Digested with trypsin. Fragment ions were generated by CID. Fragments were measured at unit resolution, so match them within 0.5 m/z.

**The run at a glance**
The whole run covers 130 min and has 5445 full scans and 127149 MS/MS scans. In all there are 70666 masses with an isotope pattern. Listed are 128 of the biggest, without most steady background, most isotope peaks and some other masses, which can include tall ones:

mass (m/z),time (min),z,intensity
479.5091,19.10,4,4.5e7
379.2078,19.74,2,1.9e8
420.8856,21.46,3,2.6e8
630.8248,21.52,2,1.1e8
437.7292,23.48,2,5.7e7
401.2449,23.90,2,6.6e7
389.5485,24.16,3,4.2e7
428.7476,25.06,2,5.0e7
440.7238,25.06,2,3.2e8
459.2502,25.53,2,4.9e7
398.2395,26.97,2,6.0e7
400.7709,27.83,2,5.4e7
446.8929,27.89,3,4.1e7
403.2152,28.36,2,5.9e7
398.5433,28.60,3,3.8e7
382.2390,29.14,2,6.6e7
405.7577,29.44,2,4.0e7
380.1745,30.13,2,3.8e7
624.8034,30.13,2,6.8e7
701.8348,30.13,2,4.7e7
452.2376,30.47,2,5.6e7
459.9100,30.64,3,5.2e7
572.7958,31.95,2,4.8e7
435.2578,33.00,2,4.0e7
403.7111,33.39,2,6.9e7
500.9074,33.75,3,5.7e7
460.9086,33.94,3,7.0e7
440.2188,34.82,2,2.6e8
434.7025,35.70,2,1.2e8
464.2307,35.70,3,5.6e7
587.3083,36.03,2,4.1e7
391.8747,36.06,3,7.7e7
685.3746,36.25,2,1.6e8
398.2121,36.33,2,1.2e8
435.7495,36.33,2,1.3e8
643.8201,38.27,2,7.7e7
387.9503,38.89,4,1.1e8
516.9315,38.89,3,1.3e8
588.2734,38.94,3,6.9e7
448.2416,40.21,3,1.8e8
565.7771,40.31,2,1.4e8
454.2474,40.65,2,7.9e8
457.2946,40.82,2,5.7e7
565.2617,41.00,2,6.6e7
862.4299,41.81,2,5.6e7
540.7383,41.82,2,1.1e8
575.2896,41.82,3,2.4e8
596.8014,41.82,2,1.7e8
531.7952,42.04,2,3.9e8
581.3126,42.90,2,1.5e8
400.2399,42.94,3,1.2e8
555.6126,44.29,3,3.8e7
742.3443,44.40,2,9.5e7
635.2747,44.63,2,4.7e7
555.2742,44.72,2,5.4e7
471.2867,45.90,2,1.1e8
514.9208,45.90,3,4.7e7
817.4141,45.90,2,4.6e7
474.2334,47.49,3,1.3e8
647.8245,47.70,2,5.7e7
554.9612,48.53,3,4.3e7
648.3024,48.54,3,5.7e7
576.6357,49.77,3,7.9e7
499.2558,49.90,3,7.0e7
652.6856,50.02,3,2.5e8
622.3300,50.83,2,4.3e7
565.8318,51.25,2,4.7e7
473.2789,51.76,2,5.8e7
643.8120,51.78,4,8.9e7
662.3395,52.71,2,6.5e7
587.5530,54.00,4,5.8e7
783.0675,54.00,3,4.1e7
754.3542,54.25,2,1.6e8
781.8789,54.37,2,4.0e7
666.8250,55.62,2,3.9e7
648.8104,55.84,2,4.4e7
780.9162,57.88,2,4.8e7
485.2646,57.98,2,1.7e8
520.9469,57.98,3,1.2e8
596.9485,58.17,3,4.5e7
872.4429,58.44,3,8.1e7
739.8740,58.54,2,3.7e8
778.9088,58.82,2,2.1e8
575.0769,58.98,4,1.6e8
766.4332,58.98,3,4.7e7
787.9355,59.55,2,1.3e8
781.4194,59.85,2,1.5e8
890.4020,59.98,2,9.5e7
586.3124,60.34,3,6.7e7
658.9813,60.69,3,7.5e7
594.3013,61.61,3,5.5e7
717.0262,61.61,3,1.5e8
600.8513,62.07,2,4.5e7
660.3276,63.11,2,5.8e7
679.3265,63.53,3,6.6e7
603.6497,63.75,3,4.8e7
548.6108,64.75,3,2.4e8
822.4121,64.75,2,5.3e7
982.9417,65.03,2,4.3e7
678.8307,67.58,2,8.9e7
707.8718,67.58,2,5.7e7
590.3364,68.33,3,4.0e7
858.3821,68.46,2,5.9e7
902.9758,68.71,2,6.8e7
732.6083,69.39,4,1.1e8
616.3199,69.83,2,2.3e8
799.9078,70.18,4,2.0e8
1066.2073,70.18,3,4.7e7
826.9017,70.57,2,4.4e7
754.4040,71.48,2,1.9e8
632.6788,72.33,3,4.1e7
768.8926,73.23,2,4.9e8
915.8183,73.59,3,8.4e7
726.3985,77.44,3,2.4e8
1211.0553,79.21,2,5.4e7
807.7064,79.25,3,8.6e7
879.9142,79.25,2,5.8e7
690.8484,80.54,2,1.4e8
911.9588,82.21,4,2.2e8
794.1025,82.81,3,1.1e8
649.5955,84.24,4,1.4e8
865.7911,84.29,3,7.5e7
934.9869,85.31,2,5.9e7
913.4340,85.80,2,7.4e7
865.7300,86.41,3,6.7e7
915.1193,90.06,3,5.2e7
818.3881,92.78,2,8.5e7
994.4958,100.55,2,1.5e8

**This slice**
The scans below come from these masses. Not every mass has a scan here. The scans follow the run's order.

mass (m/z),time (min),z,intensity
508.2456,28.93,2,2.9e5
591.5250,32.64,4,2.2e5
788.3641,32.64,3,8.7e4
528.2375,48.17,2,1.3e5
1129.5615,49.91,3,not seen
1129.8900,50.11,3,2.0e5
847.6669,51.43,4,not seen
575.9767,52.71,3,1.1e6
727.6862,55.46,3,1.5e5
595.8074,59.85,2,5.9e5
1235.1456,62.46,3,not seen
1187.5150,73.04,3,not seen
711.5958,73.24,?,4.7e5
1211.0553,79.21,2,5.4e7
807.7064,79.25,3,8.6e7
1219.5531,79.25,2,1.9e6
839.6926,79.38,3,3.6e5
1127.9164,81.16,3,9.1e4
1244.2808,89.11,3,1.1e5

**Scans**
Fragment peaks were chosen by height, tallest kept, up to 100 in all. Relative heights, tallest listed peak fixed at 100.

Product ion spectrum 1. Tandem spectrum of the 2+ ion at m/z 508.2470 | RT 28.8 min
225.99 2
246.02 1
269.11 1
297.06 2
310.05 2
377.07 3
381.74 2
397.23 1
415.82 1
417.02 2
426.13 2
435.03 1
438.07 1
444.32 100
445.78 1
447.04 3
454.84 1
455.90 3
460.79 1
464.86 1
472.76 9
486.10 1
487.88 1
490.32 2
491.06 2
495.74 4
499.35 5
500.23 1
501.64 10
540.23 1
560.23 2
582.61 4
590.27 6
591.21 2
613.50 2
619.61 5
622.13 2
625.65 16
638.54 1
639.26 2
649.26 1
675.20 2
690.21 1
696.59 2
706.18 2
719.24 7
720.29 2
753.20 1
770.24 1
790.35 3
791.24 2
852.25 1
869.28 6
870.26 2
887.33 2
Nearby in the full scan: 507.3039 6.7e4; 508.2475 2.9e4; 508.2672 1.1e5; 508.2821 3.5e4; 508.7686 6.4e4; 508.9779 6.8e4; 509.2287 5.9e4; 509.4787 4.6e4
Assignment: (-17.03)-QAASDIHYK
Assignment confidence: near certain, 99%
Also possible: nothing close
Fragment assignments: 447.04 -> y3+, 560.23 -> y4+, 381.74 -> y6++, 417.02 -> y7++, 706.18 -> b7+, 869.28 -> b8+, 499.35 -> p-H2O++, 870.26 -> b8+ M+1

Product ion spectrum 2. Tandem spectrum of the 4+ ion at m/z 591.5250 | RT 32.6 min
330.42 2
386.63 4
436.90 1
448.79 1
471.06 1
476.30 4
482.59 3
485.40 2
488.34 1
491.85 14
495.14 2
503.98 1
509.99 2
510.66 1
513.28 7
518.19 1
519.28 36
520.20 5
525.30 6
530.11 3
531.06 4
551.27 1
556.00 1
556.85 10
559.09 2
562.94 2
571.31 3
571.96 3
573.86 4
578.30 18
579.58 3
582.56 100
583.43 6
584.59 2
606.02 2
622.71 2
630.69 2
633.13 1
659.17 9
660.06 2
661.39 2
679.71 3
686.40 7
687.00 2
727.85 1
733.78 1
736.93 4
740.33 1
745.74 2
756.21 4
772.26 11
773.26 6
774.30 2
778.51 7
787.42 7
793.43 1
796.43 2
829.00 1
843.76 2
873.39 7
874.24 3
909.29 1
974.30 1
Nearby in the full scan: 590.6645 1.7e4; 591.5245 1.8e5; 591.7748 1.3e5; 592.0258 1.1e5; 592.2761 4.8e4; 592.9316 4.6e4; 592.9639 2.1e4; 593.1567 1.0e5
Assignment: EPTHVEESHSQQTTLEYGYK
Assignment confidence: very likely, 90%
Also possible: nothing close
Fragment assignments: 530.11 -> y4+, 659.17 -> y5+, 772.26 -> y6+, 386.63 -> y6++, 873.39 -> y7+, 491.85 -> b13-H2O+++ or b13-NH3+++, 660.06 -> y5+ M+1, 773.26 -> y6+ M+1, 874.24 -> y7+ M+1

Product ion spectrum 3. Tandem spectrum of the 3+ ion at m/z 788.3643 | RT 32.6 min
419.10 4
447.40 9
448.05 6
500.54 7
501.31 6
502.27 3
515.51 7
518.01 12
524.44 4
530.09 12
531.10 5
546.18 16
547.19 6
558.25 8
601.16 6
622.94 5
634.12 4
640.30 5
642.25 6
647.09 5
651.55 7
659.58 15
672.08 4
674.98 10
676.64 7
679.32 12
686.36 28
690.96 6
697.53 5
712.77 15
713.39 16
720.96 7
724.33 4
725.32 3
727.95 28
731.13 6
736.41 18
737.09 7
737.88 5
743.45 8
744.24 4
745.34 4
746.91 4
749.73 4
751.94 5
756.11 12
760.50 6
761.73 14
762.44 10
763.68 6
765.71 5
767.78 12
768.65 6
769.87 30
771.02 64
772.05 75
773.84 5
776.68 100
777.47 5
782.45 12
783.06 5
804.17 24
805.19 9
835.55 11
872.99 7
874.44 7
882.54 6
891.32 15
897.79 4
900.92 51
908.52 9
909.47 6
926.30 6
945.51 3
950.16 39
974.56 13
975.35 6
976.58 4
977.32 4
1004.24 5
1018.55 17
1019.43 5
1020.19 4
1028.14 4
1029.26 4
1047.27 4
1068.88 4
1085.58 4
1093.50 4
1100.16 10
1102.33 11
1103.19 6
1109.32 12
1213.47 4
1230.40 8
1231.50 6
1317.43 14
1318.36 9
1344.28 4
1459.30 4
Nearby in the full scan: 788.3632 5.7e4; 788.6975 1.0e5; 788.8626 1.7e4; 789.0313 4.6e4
Assignment: EPTHVEESHSQQTTLEYGYK
Assignment confidence: near certain, 99%
Also possible: nothing close
Fragment assignments: 530.09 -> y4+, 772.05 -> y6+, 974.56 -> y8+, 1102.33 -> y9+, 1230.40 -> y10+, 1317.43 -> y11+, 659.58 -> y11++, 727.95 -> y12++, 771.02 -> y13++, 835.55 -> y14++, 950.16 -> y16++, 1068.88 -> y18++, 762.44 -> y13-H2O++, 546.18 -> b5-H2O+, 804.17 -> b7-H2O+, 558.25 -> b10-H2O++, 686.36 -> b12-H2O++, 908.52 -> b16-H2O++, 679.32 -> y17+++ or b18-H2O+++, 891.32 -> b8-H2O+ or y15-H2O++, 1018.55 -> y17++ or b18-H2O++, 782.45 -> p-H2O+++, 531.10 -> y4+ M+1, 547.19 -> b5-H2O+ M+1, 805.19 -> b7-H2O+ M+1, 1103.19 -> y9+ M+1, 1231.50 -> y10+ M+1, 1318.36 -> y11+ M+1

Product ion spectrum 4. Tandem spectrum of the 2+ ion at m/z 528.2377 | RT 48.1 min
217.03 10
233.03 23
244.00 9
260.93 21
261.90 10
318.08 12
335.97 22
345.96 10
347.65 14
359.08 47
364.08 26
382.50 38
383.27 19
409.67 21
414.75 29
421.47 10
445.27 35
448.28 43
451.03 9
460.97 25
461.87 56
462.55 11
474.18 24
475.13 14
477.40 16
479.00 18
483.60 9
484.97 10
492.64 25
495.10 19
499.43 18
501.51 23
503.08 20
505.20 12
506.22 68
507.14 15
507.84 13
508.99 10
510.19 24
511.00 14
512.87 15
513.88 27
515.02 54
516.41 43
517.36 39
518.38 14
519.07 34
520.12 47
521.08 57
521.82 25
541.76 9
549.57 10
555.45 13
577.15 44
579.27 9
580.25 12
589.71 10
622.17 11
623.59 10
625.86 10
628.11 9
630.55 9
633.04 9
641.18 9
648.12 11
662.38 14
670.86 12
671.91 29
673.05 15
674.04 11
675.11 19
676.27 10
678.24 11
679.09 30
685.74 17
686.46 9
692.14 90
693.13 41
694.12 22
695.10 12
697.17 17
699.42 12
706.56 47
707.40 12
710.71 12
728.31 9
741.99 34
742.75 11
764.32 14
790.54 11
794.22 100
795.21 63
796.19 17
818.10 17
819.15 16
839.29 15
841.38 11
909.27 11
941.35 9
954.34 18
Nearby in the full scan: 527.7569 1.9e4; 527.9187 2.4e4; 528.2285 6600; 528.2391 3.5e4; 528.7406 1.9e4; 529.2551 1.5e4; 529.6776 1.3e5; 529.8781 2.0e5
Assignment: TN(+0.98)FDAFPDK
Assignment confidence: near certain, 99%
Also possible: nothing close
Fragment assignments: 359.08 -> y3+, 506.22 -> y4+, 577.15 -> y5+, 692.14 -> y6+, 839.29 -> y7+, 954.34 -> y8+, 217.03 -> b2+, 364.08 -> b3+, 479.00 -> b4+, 697.17 -> b6+, 794.22 -> b7+, 909.27 -> b8+, 244.00 -> y2-H2O+, 345.96 -> b3-H2O+, 335.97 -> a3+, 519.07 -> p-H2O++, 520.12 -> p-NH3++, 507.14 -> y4+ M+1, 693.13 -> y6+ M+1, 795.21 -> b7+ M+1

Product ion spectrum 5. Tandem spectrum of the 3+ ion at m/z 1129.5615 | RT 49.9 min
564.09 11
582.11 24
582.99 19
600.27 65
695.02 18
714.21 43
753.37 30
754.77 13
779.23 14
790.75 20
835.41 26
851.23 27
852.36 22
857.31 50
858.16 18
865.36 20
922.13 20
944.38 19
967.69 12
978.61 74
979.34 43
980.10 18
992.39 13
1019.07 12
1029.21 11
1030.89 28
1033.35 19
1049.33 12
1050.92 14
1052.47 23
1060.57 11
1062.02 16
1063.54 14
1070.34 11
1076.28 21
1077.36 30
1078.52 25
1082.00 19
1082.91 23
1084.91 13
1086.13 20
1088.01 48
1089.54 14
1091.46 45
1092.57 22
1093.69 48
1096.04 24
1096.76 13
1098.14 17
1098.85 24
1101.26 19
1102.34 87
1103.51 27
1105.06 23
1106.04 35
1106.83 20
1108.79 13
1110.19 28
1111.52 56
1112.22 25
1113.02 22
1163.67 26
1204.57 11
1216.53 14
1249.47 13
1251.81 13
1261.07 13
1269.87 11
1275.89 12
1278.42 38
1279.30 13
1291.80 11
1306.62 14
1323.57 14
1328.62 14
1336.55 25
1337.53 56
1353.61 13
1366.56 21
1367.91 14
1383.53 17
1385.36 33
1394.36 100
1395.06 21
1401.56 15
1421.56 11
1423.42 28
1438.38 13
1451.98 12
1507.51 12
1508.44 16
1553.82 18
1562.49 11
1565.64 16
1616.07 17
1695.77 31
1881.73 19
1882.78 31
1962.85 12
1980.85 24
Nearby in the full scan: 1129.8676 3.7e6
Assignment: RLLGPQNAAAVFQAQNSDVQDSPQHNPEQAR
Assignment confidence: near certain, 99%
Also possible: nothing close
Fragment assignments: 600.27 -> y5+, 714.21 -> y6+, 851.23 -> y7+, 979.34 -> y8+, 1076.28 -> y9+, 1278.42 -> y11+, 753.37 -> y13++, 1077.36 -> y30+++, 779.23 -> b7+, 992.39 -> b10+, 1091.46 -> b11+, 1366.56 -> b13+, 1565.64 -> b15+, 1881.73 -> b18+, 1980.85 -> b19+, 1204.57 -> b23++, 1337.53 -> b25++, 1394.36 -> b26++, 1962.85 -> b19-H2O+, 1063.54 -> a11+, 582.11 -> y10++ or y5-H2O+, 1092.57 -> b11+ M+1, 1279.30 -> y11+ M+1

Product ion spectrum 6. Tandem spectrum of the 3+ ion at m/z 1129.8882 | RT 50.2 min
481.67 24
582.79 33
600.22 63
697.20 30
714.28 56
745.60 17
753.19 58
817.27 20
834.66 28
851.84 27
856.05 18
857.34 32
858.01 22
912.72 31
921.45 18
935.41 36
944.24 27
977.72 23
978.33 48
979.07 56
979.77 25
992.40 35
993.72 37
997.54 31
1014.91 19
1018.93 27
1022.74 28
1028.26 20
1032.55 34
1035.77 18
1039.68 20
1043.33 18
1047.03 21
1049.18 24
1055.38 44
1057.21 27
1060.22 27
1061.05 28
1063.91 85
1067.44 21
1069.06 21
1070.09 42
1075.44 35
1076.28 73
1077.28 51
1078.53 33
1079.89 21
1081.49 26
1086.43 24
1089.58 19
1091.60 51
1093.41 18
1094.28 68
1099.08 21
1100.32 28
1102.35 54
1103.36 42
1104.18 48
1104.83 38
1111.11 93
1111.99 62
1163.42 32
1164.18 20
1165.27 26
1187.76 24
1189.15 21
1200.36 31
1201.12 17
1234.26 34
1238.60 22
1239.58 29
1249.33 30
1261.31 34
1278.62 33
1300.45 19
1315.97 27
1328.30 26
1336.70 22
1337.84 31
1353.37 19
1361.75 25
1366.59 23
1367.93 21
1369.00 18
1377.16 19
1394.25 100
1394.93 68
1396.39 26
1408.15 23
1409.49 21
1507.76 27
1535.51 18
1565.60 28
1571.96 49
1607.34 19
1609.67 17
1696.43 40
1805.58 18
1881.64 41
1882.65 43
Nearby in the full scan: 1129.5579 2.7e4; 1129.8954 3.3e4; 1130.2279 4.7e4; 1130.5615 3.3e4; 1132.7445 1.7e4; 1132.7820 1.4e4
Assignment: RLLGPQNAAAVFQAQN(+0.98)SDVQDSPQHNPEQAR
Assignment confidence: toss-up, 40%
Also possible: RLLGPQNAAAVFQ(+0.98)AQNSDVQDSPQHNPEQAR (long shot, 25%); RLLGPQNAAAVFQAQ(+0.98)NSDVQDSPQHNPEQAR (long shot, 20%); RLLGPQNAAAVFQAQNSDVQ(+0.98)DSPQHNPEQAR (long shot, 5%)
Fragment assignments (first sequence): 600.22 -> y5+, 714.28 -> y6+, 1076.28 -> y9+, 1163.42 -> y10+, 1278.62 -> y11+, 753.19 -> y13++, 1075.44 -> y19++, 1234.26 -> y22++, 921.45 -> b9+, 992.40 -> b10+, 1091.60 -> b11+, 1238.60 -> b12+, 1366.59 -> b13+, 1565.60 -> b15+, 1055.38 -> b20++, 1337.84 -> b25++, 1394.93 -> b26++, 1507.76 -> b28++, 1571.96 -> b29++, 1607.34 -> b30++ or y30-H2O++, 1077.28 -> y9+ M+1

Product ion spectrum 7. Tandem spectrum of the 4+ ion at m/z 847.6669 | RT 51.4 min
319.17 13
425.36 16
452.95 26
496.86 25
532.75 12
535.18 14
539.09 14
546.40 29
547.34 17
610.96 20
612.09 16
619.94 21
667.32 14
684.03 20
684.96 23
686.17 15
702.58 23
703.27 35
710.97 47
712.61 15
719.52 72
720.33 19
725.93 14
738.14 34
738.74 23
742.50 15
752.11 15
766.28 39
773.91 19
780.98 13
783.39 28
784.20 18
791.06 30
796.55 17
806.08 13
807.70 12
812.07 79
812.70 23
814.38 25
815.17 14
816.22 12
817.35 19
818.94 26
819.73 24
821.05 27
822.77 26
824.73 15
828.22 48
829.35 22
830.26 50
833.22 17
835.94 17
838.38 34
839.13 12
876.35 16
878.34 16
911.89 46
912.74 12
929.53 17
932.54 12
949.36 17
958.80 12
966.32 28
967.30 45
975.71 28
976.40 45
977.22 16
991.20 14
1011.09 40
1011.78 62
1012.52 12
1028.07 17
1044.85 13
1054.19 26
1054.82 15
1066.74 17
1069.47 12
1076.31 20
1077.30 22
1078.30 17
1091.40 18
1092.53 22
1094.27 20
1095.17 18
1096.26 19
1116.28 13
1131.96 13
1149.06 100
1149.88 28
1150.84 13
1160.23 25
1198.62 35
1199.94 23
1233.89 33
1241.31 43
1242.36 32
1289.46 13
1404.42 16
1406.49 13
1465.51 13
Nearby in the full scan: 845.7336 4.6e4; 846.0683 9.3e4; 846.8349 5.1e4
Assignment: RLLGPQNAAAVFQAQNSDVQDSPQHN(+0.98)PEQAR
Assignment confidence: long shot, 15%
Also possible: RLLGPQNAAAVFQAQNSDVQDSPQ(+0.98)HNPEQAR (long shot, 10%); RLLGPQNAAAVFQAQNSDVQDSPQHNPEQ(+0.98)AR (long shot, 5%); RLLGPQNAAAVFQAQN(+0.98)SDVQDSPQHNPEQAR (long shot, 5%); other (likely, 65%)
Fragment assignments (first sequence): 911.89 -> y16++, 976.40 -> y17++, 1011.78 -> y18++, 1149.06 -> y20++, 1198.62 -> y21++, 1233.89 -> y22++, 496.86 -> b10++, 546.40 -> b11++, 619.94 -> b12++, 684.03 -> b13++, 719.52 -> b14++, 783.39 -> b15++, 991.20 -> b19++

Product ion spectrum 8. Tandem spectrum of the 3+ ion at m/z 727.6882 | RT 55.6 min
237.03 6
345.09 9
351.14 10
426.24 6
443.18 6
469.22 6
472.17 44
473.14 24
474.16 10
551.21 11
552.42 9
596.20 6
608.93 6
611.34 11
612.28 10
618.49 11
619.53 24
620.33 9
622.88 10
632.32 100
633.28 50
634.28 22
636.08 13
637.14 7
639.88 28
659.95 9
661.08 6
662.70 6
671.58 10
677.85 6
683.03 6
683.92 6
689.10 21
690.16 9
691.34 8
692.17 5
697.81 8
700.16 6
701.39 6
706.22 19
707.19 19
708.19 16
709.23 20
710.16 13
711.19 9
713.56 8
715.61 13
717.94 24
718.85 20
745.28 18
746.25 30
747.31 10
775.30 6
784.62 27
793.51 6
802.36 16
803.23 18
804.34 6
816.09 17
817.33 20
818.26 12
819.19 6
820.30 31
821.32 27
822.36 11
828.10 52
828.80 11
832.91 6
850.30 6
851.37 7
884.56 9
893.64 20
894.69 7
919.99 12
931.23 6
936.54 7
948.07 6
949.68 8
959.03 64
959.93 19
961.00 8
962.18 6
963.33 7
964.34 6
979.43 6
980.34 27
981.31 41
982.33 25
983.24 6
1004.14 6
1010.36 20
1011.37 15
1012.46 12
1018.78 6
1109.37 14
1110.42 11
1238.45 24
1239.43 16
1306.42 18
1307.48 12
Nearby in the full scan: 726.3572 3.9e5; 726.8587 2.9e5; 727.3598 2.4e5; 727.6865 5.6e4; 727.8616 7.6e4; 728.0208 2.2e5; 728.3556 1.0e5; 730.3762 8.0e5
Assignment: TYMMSN(+0.98)GYKPAPLDLSHVR
Assignment confidence: likely, 80%
Also possible: other (long shot, 20%)
Fragment assignments: 611.34 -> y5+, 936.54 -> y8+, 784.62 -> y14++, 828.10 -> y15++, 893.64 -> y16++, 959.03 -> y17++, 639.88 -> y17+++, 1004.14 -> b18++, 931.23 -> b8-H2O+, 237.03 -> a2+

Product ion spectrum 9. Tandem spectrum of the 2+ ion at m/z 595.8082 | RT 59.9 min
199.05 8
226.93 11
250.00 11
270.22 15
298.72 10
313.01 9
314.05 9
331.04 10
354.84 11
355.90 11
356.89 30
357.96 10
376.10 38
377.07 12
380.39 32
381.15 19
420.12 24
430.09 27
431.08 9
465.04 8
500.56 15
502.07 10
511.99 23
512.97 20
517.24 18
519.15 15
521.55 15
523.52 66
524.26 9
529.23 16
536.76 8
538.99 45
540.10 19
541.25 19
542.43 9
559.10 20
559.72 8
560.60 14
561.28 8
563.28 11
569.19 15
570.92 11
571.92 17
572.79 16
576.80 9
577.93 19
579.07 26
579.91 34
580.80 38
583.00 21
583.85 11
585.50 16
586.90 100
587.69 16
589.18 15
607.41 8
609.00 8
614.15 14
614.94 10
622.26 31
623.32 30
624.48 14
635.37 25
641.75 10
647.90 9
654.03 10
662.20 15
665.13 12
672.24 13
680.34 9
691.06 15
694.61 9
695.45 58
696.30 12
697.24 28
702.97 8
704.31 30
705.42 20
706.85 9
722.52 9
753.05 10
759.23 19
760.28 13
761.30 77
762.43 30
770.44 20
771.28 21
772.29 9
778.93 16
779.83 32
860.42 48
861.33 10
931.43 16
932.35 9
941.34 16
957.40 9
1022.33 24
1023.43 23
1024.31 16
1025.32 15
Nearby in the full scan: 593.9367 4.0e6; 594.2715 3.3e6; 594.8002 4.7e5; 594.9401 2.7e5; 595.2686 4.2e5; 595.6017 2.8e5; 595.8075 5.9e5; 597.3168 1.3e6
Assignment: DGSAVEIVGLCK
Assignment confidence: near certain, 99%
Also possible: nothing close
Fragment assignments: 250.00 -> y2+, 420.12 -> y4+, 519.15 -> y5+, 761.30 -> y7+, 860.42 -> y8+, 931.43 -> y9+, 331.04 -> b4+, 430.09 -> b5+, 559.10 -> b6+, 672.24 -> b7+, 771.28 -> b8+, 941.34 -> b10+, 313.01 -> b4-H2O+, 586.90 -> p-H2O++, 431.08 -> b5+ M+1, 762.43 -> y7+ M+1, 772.29 -> b8+ M+1, 861.33 -> y8+ M+1, 932.35 -> y9+ M+1

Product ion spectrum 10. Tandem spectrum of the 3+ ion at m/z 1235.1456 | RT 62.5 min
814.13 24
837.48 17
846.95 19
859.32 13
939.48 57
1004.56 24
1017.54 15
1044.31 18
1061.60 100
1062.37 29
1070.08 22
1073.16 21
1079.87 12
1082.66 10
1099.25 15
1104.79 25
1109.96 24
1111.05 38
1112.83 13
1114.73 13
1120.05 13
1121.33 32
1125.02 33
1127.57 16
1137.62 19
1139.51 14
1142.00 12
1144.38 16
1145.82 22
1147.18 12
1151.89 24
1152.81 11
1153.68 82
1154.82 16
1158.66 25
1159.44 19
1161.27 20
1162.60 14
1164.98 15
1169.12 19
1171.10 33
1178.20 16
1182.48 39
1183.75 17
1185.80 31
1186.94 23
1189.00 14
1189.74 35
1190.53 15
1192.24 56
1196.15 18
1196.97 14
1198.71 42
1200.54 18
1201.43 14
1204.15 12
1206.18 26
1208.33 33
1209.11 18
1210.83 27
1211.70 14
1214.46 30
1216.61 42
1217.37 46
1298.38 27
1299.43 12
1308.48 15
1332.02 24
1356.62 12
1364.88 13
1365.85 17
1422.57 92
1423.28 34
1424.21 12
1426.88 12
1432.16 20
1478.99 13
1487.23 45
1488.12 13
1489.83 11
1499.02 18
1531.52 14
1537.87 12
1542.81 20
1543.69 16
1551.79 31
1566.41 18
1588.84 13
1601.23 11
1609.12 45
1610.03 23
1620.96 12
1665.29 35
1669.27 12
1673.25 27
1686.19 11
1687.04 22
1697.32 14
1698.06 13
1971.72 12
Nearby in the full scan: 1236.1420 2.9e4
Assignment: DEIQDEEDDDDYVDEGEEEEEEEEEGLRGEK picked at isotope +1
Assignment confidence: very likely, 90%
Also possible: nothing close
Fragment assignments: 939.48 -> y16++, 1061.60 -> y18++, 1111.05 -> y19++, 1192.24 -> y20++, 1422.57 -> y24++, 1487.23 -> y25++, 1551.79 -> y26++, 1609.12 -> y27++, 1673.25 -> y28++, 1153.68 -> y29+++, 859.32 -> b7+

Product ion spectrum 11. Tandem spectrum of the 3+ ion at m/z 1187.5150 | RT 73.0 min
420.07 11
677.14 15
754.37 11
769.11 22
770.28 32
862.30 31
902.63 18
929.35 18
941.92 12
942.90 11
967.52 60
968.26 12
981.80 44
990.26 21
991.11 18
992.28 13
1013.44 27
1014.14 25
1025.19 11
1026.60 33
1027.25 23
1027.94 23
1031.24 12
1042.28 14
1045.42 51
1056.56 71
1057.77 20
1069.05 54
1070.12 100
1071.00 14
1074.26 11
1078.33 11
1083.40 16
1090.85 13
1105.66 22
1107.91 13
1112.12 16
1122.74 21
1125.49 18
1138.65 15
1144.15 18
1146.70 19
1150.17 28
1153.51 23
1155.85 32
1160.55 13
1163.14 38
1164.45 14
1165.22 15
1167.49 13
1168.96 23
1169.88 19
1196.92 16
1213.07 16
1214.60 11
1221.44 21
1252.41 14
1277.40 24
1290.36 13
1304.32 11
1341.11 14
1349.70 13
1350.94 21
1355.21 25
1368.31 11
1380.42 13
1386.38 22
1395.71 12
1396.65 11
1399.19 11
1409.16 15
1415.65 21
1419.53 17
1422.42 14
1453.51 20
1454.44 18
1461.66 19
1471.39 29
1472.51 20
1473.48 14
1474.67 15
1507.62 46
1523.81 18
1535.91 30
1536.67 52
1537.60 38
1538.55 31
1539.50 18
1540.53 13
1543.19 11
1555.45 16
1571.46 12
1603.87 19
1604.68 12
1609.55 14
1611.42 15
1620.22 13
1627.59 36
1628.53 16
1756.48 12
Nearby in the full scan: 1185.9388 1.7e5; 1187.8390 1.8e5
Assignment: YEGTWSNGLQDGYGVETYGDGGTYQGQWAGGMR
Assignment confidence: very likely, 90%
Also possible: nothing close
Fragment assignments: 420.07 -> y4+, 677.14 -> y6+, 862.30 -> y8+, 1153.51 -> y10+, 967.52 -> y18++, 1045.42 -> y20++, 1155.85 -> y22++, 1213.07 -> y23++, 1419.53 -> y27++, 1555.45 -> y29++, 1471.39 -> b13+, 1627.59 -> b15+, 1756.48 -> b16+, 929.35 -> b17++, 1125.49 -> b21++, 1535.91 -> b28++, 1290.36 -> b12-H2O+, 1609.55 -> b15-H2O+, 990.26 -> y9+ or b9-H2O+, 1453.51 -> b13-H2O+ or y28-H2O++, 1472.51 -> b13+ M+1, 1628.53 -> b15+ M+1

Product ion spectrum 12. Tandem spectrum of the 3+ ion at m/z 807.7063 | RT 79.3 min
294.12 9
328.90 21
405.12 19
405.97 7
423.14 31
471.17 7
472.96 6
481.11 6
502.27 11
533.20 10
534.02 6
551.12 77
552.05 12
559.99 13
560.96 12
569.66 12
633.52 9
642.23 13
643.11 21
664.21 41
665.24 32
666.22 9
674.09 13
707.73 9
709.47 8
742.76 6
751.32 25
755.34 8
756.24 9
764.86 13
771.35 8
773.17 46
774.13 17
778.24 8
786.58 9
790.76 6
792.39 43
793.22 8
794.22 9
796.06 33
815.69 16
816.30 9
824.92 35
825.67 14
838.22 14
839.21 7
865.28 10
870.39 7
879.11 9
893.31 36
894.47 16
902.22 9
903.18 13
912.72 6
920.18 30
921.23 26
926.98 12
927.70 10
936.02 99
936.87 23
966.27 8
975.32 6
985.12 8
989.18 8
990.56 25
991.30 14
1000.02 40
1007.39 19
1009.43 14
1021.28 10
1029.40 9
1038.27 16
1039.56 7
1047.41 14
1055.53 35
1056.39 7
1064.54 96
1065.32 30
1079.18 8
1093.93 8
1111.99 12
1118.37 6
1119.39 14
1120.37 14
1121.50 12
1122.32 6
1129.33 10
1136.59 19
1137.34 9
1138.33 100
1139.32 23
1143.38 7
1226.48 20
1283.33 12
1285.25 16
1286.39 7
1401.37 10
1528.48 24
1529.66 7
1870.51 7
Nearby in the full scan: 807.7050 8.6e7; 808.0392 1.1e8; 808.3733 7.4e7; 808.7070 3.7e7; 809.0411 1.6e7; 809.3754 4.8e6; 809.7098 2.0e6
Assignment: AGAEGSSNVFSMFDQTQIQEFK
Assignment confidence: near certain, 99%
Also possible: nothing close
Fragment assignments: 294.12 -> y2+, 423.14 -> y3+, 551.12 -> y4+, 664.21 -> y5+, 792.39 -> y6+, 893.31 -> y7+, 1021.28 -> y8+, 1283.33 -> y10+, 642.23 -> y10++, 707.73 -> y11++, 751.32 -> y12++, 824.92 -> y13++, 975.32 -> y16++, 1047.41 -> y18++, 328.90 -> b4+, 472.96 -> b6+, 559.99 -> b7+, 674.09 -> b8+, 773.17 -> b9+, 920.18 -> b10+, 1007.39 -> b11+, 1138.33 -> b12+, 569.66 -> b12++, 643.11 -> b13++, 1528.48 -> b15+, 764.86 -> b15++, 879.11 -> b17++, 936.02 -> b18++, 1000.02 -> b19++, 1064.54 -> b20++, 405.12 -> y3-H2O+, 533.20 -> y4-H2O+, 1118.37 -> y9-H2O+, 1119.39 -> y9-NH3+, 865.28 -> y14-H2O++, 1009.43 -> y17-H2O++, 902.22 -> b10-H2O+, 903.18 -> b10-NH3+, 1120.37 -> b12-H2O+, 870.39 -> b17-H2O++, 926.98 -> b18-H2O++, 1055.53 -> b20-H2O++, 815.69 -> b16++ or y13-H2O++, 405.97 -> y3-H2O+ M+1, 552.05 -> y4+ M+1, 774.13 -> b9+ M+1, 793.22 -> y6+ M+1, 894.47 -> y7+ M+1, 1121.50 -> b12-H2O+ M+1, 1139.32 -> b12+ M+1, 1529.66 -> b15+ M+1

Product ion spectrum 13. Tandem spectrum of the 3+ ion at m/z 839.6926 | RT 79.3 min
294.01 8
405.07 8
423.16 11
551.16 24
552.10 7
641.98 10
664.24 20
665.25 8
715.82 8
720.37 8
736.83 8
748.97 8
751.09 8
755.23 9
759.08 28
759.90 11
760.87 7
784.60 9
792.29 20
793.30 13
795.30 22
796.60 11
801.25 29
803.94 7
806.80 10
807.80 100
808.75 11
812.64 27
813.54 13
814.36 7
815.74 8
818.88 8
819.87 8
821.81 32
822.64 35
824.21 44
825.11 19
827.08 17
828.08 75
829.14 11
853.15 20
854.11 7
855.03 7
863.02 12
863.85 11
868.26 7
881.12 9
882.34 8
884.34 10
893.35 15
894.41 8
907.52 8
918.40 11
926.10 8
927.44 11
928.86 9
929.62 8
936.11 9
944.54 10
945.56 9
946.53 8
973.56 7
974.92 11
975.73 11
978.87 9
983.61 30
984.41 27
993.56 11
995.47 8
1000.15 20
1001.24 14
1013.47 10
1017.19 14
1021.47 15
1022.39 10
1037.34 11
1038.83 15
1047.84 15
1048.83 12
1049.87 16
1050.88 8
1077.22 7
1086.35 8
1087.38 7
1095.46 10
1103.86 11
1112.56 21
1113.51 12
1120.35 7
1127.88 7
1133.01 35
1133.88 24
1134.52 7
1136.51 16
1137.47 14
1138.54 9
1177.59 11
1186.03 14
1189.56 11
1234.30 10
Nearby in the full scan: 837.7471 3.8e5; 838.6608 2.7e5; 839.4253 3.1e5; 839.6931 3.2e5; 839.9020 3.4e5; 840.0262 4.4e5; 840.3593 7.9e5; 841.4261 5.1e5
Against scan 12, this peptide measures about 95.96 Da heavier. Recurring here: scan 12's y2+, y3+, y4+, y5+, y6+, y7+ and y8+. Moved by the same mass, divided by the ion's charge: that scan's b12+ to 1234.30, b15++ to 812.64, b17++ to 927.44, b18++ to 983.61, b19++ to 1047.84.
Assignment: AGAEGS(+79.97)SNVFSM(+15.99)FDQTQIQEFK
Assignment confidence: toss-up, 50%
Also possible: AGAEGSS(+79.97)NVFSM(+15.99)FDQTQIQEFK (toss-up, 45%)
Fragment assignments (first sequence): 294.01 -> y2+, 423.16 -> y3+, 551.16 -> y4+, 664.24 -> y5+, 792.29 -> y6+, 893.35 -> y7+, 1021.47 -> y8+, 1136.51 -> y9+, 715.82 -> y11++, 853.15 -> b9+, 1234.30 -> b12+, 812.64 -> b15++, 927.44 -> b17++, 983.61 -> b18++, 1047.84 -> b19++, 1112.56 -> b20++, 405.07 -> y3-H2O+, 755.23 -> b9-H3PO4+, 918.40 -> b17-H2O++, 1186.03 -> b21++ or y20-H2O++, 552.10 -> y4+ M+1, 665.25 -> y5+ M+1, 854.11 -> b9+ M+1, 894.41 -> y7+ M+1, 1022.39 -> y8+ M+1, 1137.47 -> y9+ M+1

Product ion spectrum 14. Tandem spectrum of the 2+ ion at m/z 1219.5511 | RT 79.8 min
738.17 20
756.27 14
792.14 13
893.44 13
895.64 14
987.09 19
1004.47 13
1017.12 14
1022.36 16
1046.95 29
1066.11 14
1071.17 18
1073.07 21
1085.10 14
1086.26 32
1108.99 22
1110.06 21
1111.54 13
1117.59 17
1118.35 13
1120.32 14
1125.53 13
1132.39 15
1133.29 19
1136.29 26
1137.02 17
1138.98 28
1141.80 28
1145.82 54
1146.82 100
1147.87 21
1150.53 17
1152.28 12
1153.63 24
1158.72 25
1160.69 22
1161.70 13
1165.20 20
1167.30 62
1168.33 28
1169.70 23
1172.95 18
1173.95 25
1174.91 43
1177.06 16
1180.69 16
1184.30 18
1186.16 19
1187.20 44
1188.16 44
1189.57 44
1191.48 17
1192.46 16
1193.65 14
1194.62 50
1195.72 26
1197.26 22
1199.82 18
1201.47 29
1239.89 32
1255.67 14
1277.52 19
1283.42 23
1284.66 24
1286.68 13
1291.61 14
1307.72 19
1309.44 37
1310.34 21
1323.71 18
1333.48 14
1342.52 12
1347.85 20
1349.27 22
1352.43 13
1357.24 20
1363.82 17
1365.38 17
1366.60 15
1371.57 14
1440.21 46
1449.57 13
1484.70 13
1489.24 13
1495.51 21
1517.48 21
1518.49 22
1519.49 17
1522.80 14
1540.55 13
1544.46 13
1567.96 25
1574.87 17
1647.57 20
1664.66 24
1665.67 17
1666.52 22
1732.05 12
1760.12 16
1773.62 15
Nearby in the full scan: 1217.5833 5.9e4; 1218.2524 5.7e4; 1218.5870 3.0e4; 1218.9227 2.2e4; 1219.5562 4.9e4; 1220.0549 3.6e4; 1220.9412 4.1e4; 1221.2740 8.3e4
Assignment: none found

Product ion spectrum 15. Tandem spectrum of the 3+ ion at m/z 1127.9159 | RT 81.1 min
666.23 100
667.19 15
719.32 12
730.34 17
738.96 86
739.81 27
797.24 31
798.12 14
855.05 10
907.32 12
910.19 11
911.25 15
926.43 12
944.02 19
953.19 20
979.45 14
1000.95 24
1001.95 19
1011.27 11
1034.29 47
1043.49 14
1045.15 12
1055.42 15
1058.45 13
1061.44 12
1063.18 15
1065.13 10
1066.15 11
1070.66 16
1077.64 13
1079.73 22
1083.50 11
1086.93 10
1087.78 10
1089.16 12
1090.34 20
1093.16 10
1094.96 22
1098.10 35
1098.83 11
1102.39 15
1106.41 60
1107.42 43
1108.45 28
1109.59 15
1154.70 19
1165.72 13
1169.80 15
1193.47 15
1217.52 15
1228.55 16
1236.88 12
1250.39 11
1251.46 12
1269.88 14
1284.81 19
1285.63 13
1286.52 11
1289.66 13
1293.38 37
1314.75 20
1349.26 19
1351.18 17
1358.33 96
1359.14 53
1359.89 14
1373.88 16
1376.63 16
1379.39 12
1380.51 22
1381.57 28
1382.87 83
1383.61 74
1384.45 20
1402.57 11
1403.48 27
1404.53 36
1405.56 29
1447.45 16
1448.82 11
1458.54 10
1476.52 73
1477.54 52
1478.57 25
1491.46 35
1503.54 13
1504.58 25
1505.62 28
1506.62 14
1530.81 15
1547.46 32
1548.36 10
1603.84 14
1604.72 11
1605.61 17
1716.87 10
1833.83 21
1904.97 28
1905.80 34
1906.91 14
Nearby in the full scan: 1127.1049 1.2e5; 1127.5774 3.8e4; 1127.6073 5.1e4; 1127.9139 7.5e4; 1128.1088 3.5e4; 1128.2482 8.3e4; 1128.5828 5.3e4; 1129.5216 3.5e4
Assignment: STVLSEPVLFLKPSTAYAPEGSPVLMPAYC(+57.02)R picked at isotope +1
Assignment confidence: very likely, 90%
Also possible: nothing close
Fragment assignments: 666.23 -> y5+, 797.24 -> y6+, 910.19 -> y7+, 1106.41 -> y9+, 1193.47 -> y10+, 1250.39 -> y11+, 1379.39 -> y12+, 1476.52 -> y13+, 738.96 -> y13++, 1034.29 -> y19++, 1098.10 -> y20++, 1154.70 -> y21++, 1228.55 -> y22++, 1284.81 -> y23++, 1382.87 -> y25++, 1447.45 -> y26++, 1547.46 -> y28++, 926.43 -> b9+, 1314.75 -> b12+, 1833.83 -> b17+, 1904.97 -> b18+, 953.19 -> b18++, 1066.15 -> b20++, 1094.96 -> b21++, 1358.33 -> b26++, 1603.84 -> b30++, 1458.54 -> y13-H2O+, 1055.42 -> b10-H2O+, 944.02 -> b18-H2O++, 1349.26 -> b26-H2O++, 667.19 -> y5+ M+1, 798.12 -> y6+ M+1, 1107.42 -> y9+ M+1, 1477.54 -> y13+ M+1, 1905.80 -> b18+ M+1

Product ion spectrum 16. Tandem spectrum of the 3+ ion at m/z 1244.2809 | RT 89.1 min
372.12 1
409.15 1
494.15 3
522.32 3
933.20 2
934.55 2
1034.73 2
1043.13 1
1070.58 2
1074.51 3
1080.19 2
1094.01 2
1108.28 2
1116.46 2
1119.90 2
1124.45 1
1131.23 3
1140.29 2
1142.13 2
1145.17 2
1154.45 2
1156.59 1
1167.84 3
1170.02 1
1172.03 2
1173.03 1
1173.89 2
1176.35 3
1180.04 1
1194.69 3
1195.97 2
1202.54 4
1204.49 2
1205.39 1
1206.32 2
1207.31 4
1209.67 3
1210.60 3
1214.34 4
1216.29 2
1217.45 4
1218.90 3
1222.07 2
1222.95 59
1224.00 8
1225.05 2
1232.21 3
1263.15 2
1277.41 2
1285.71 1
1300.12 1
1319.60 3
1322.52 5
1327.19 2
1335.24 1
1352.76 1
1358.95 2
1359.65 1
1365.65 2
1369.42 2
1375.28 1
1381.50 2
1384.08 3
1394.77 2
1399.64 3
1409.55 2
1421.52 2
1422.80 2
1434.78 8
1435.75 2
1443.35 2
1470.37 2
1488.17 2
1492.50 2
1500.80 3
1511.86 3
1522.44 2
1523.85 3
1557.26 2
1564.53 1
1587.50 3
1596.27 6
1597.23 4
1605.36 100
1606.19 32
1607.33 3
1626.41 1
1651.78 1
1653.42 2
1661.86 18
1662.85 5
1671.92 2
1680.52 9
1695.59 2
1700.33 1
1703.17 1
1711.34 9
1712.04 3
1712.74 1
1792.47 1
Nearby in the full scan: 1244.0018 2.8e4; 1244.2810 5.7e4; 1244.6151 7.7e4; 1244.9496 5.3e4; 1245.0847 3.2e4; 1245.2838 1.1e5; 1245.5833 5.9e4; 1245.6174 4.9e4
Assignment: LPVVLPEDTEIYMYEASEETVIEEEHVTLPQK
Assignment confidence: near certain, 99%
Also possible: nothing close
Fragment assignments: 1209.67 -> y10+, 1322.52 -> y11+, 1034.73 -> y18++, 1263.15 -> y21++, 1319.60 -> y22++, 1384.08 -> y23++, 1434.78 -> y24++, 1605.36 -> y27++, 1661.86 -> y28++, 1711.34 -> y29++, 522.32 -> b5+, 1500.80 -> b13+, 1523.85 -> b26++, 1680.52 -> b29++, 1596.27 -> y27-H2O++, 1210.60 -> y10+ M+1

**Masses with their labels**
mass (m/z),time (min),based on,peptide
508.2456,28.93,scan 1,(-17.03)-QAASDIHYK
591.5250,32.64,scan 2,EPTHVEESHSQQTTLEYGYK
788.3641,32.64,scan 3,EPTHVEESHSQQTTLEYGYK
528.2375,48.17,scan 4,TN(+0.98)FDAFPDK
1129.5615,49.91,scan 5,RLLGPQNAAAVFQAQNSDVQDSPQHNPEQAR
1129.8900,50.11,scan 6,RLLGPQNAAAVFQAQN(+0.98)SDVQDSPQHNPEQAR (site uncertain)
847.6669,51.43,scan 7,RLLGPQNAAAVFQAQNSDVQDSPQHN(+0.98)PEQAR (only a guess)
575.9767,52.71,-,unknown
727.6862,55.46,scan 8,TYMMSN(+0.98)GYKPAPLDLSHVR (uncertain)
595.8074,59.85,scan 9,DGSAVEIVGLCK
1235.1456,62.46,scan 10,DEIQDEEDDDDYVDEGEEEEEEEEEGLRGEK picked at isotope +1
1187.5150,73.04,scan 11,YEGTWSNGLQDGYGVETYGDGGTYQGQWAGGMR
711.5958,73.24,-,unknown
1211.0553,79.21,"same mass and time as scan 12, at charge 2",AGAEGSSNVFSMFDQTQIQEFK
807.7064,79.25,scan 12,AGAEGSSNVFSMFDQTQIQEFK
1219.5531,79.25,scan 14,unknown
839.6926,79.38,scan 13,AGAEGS(+79.97)SNVFSM(+15.99)FDQTQIQEFK (site uncertain)
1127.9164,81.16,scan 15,STVLSEPVLFLKPSTAYAPEGSPVLMPAYC(+57.02)R picked at isotope +1
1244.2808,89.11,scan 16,LPVVLPEDTEIYMYEASEETVIEEEHVTLPQK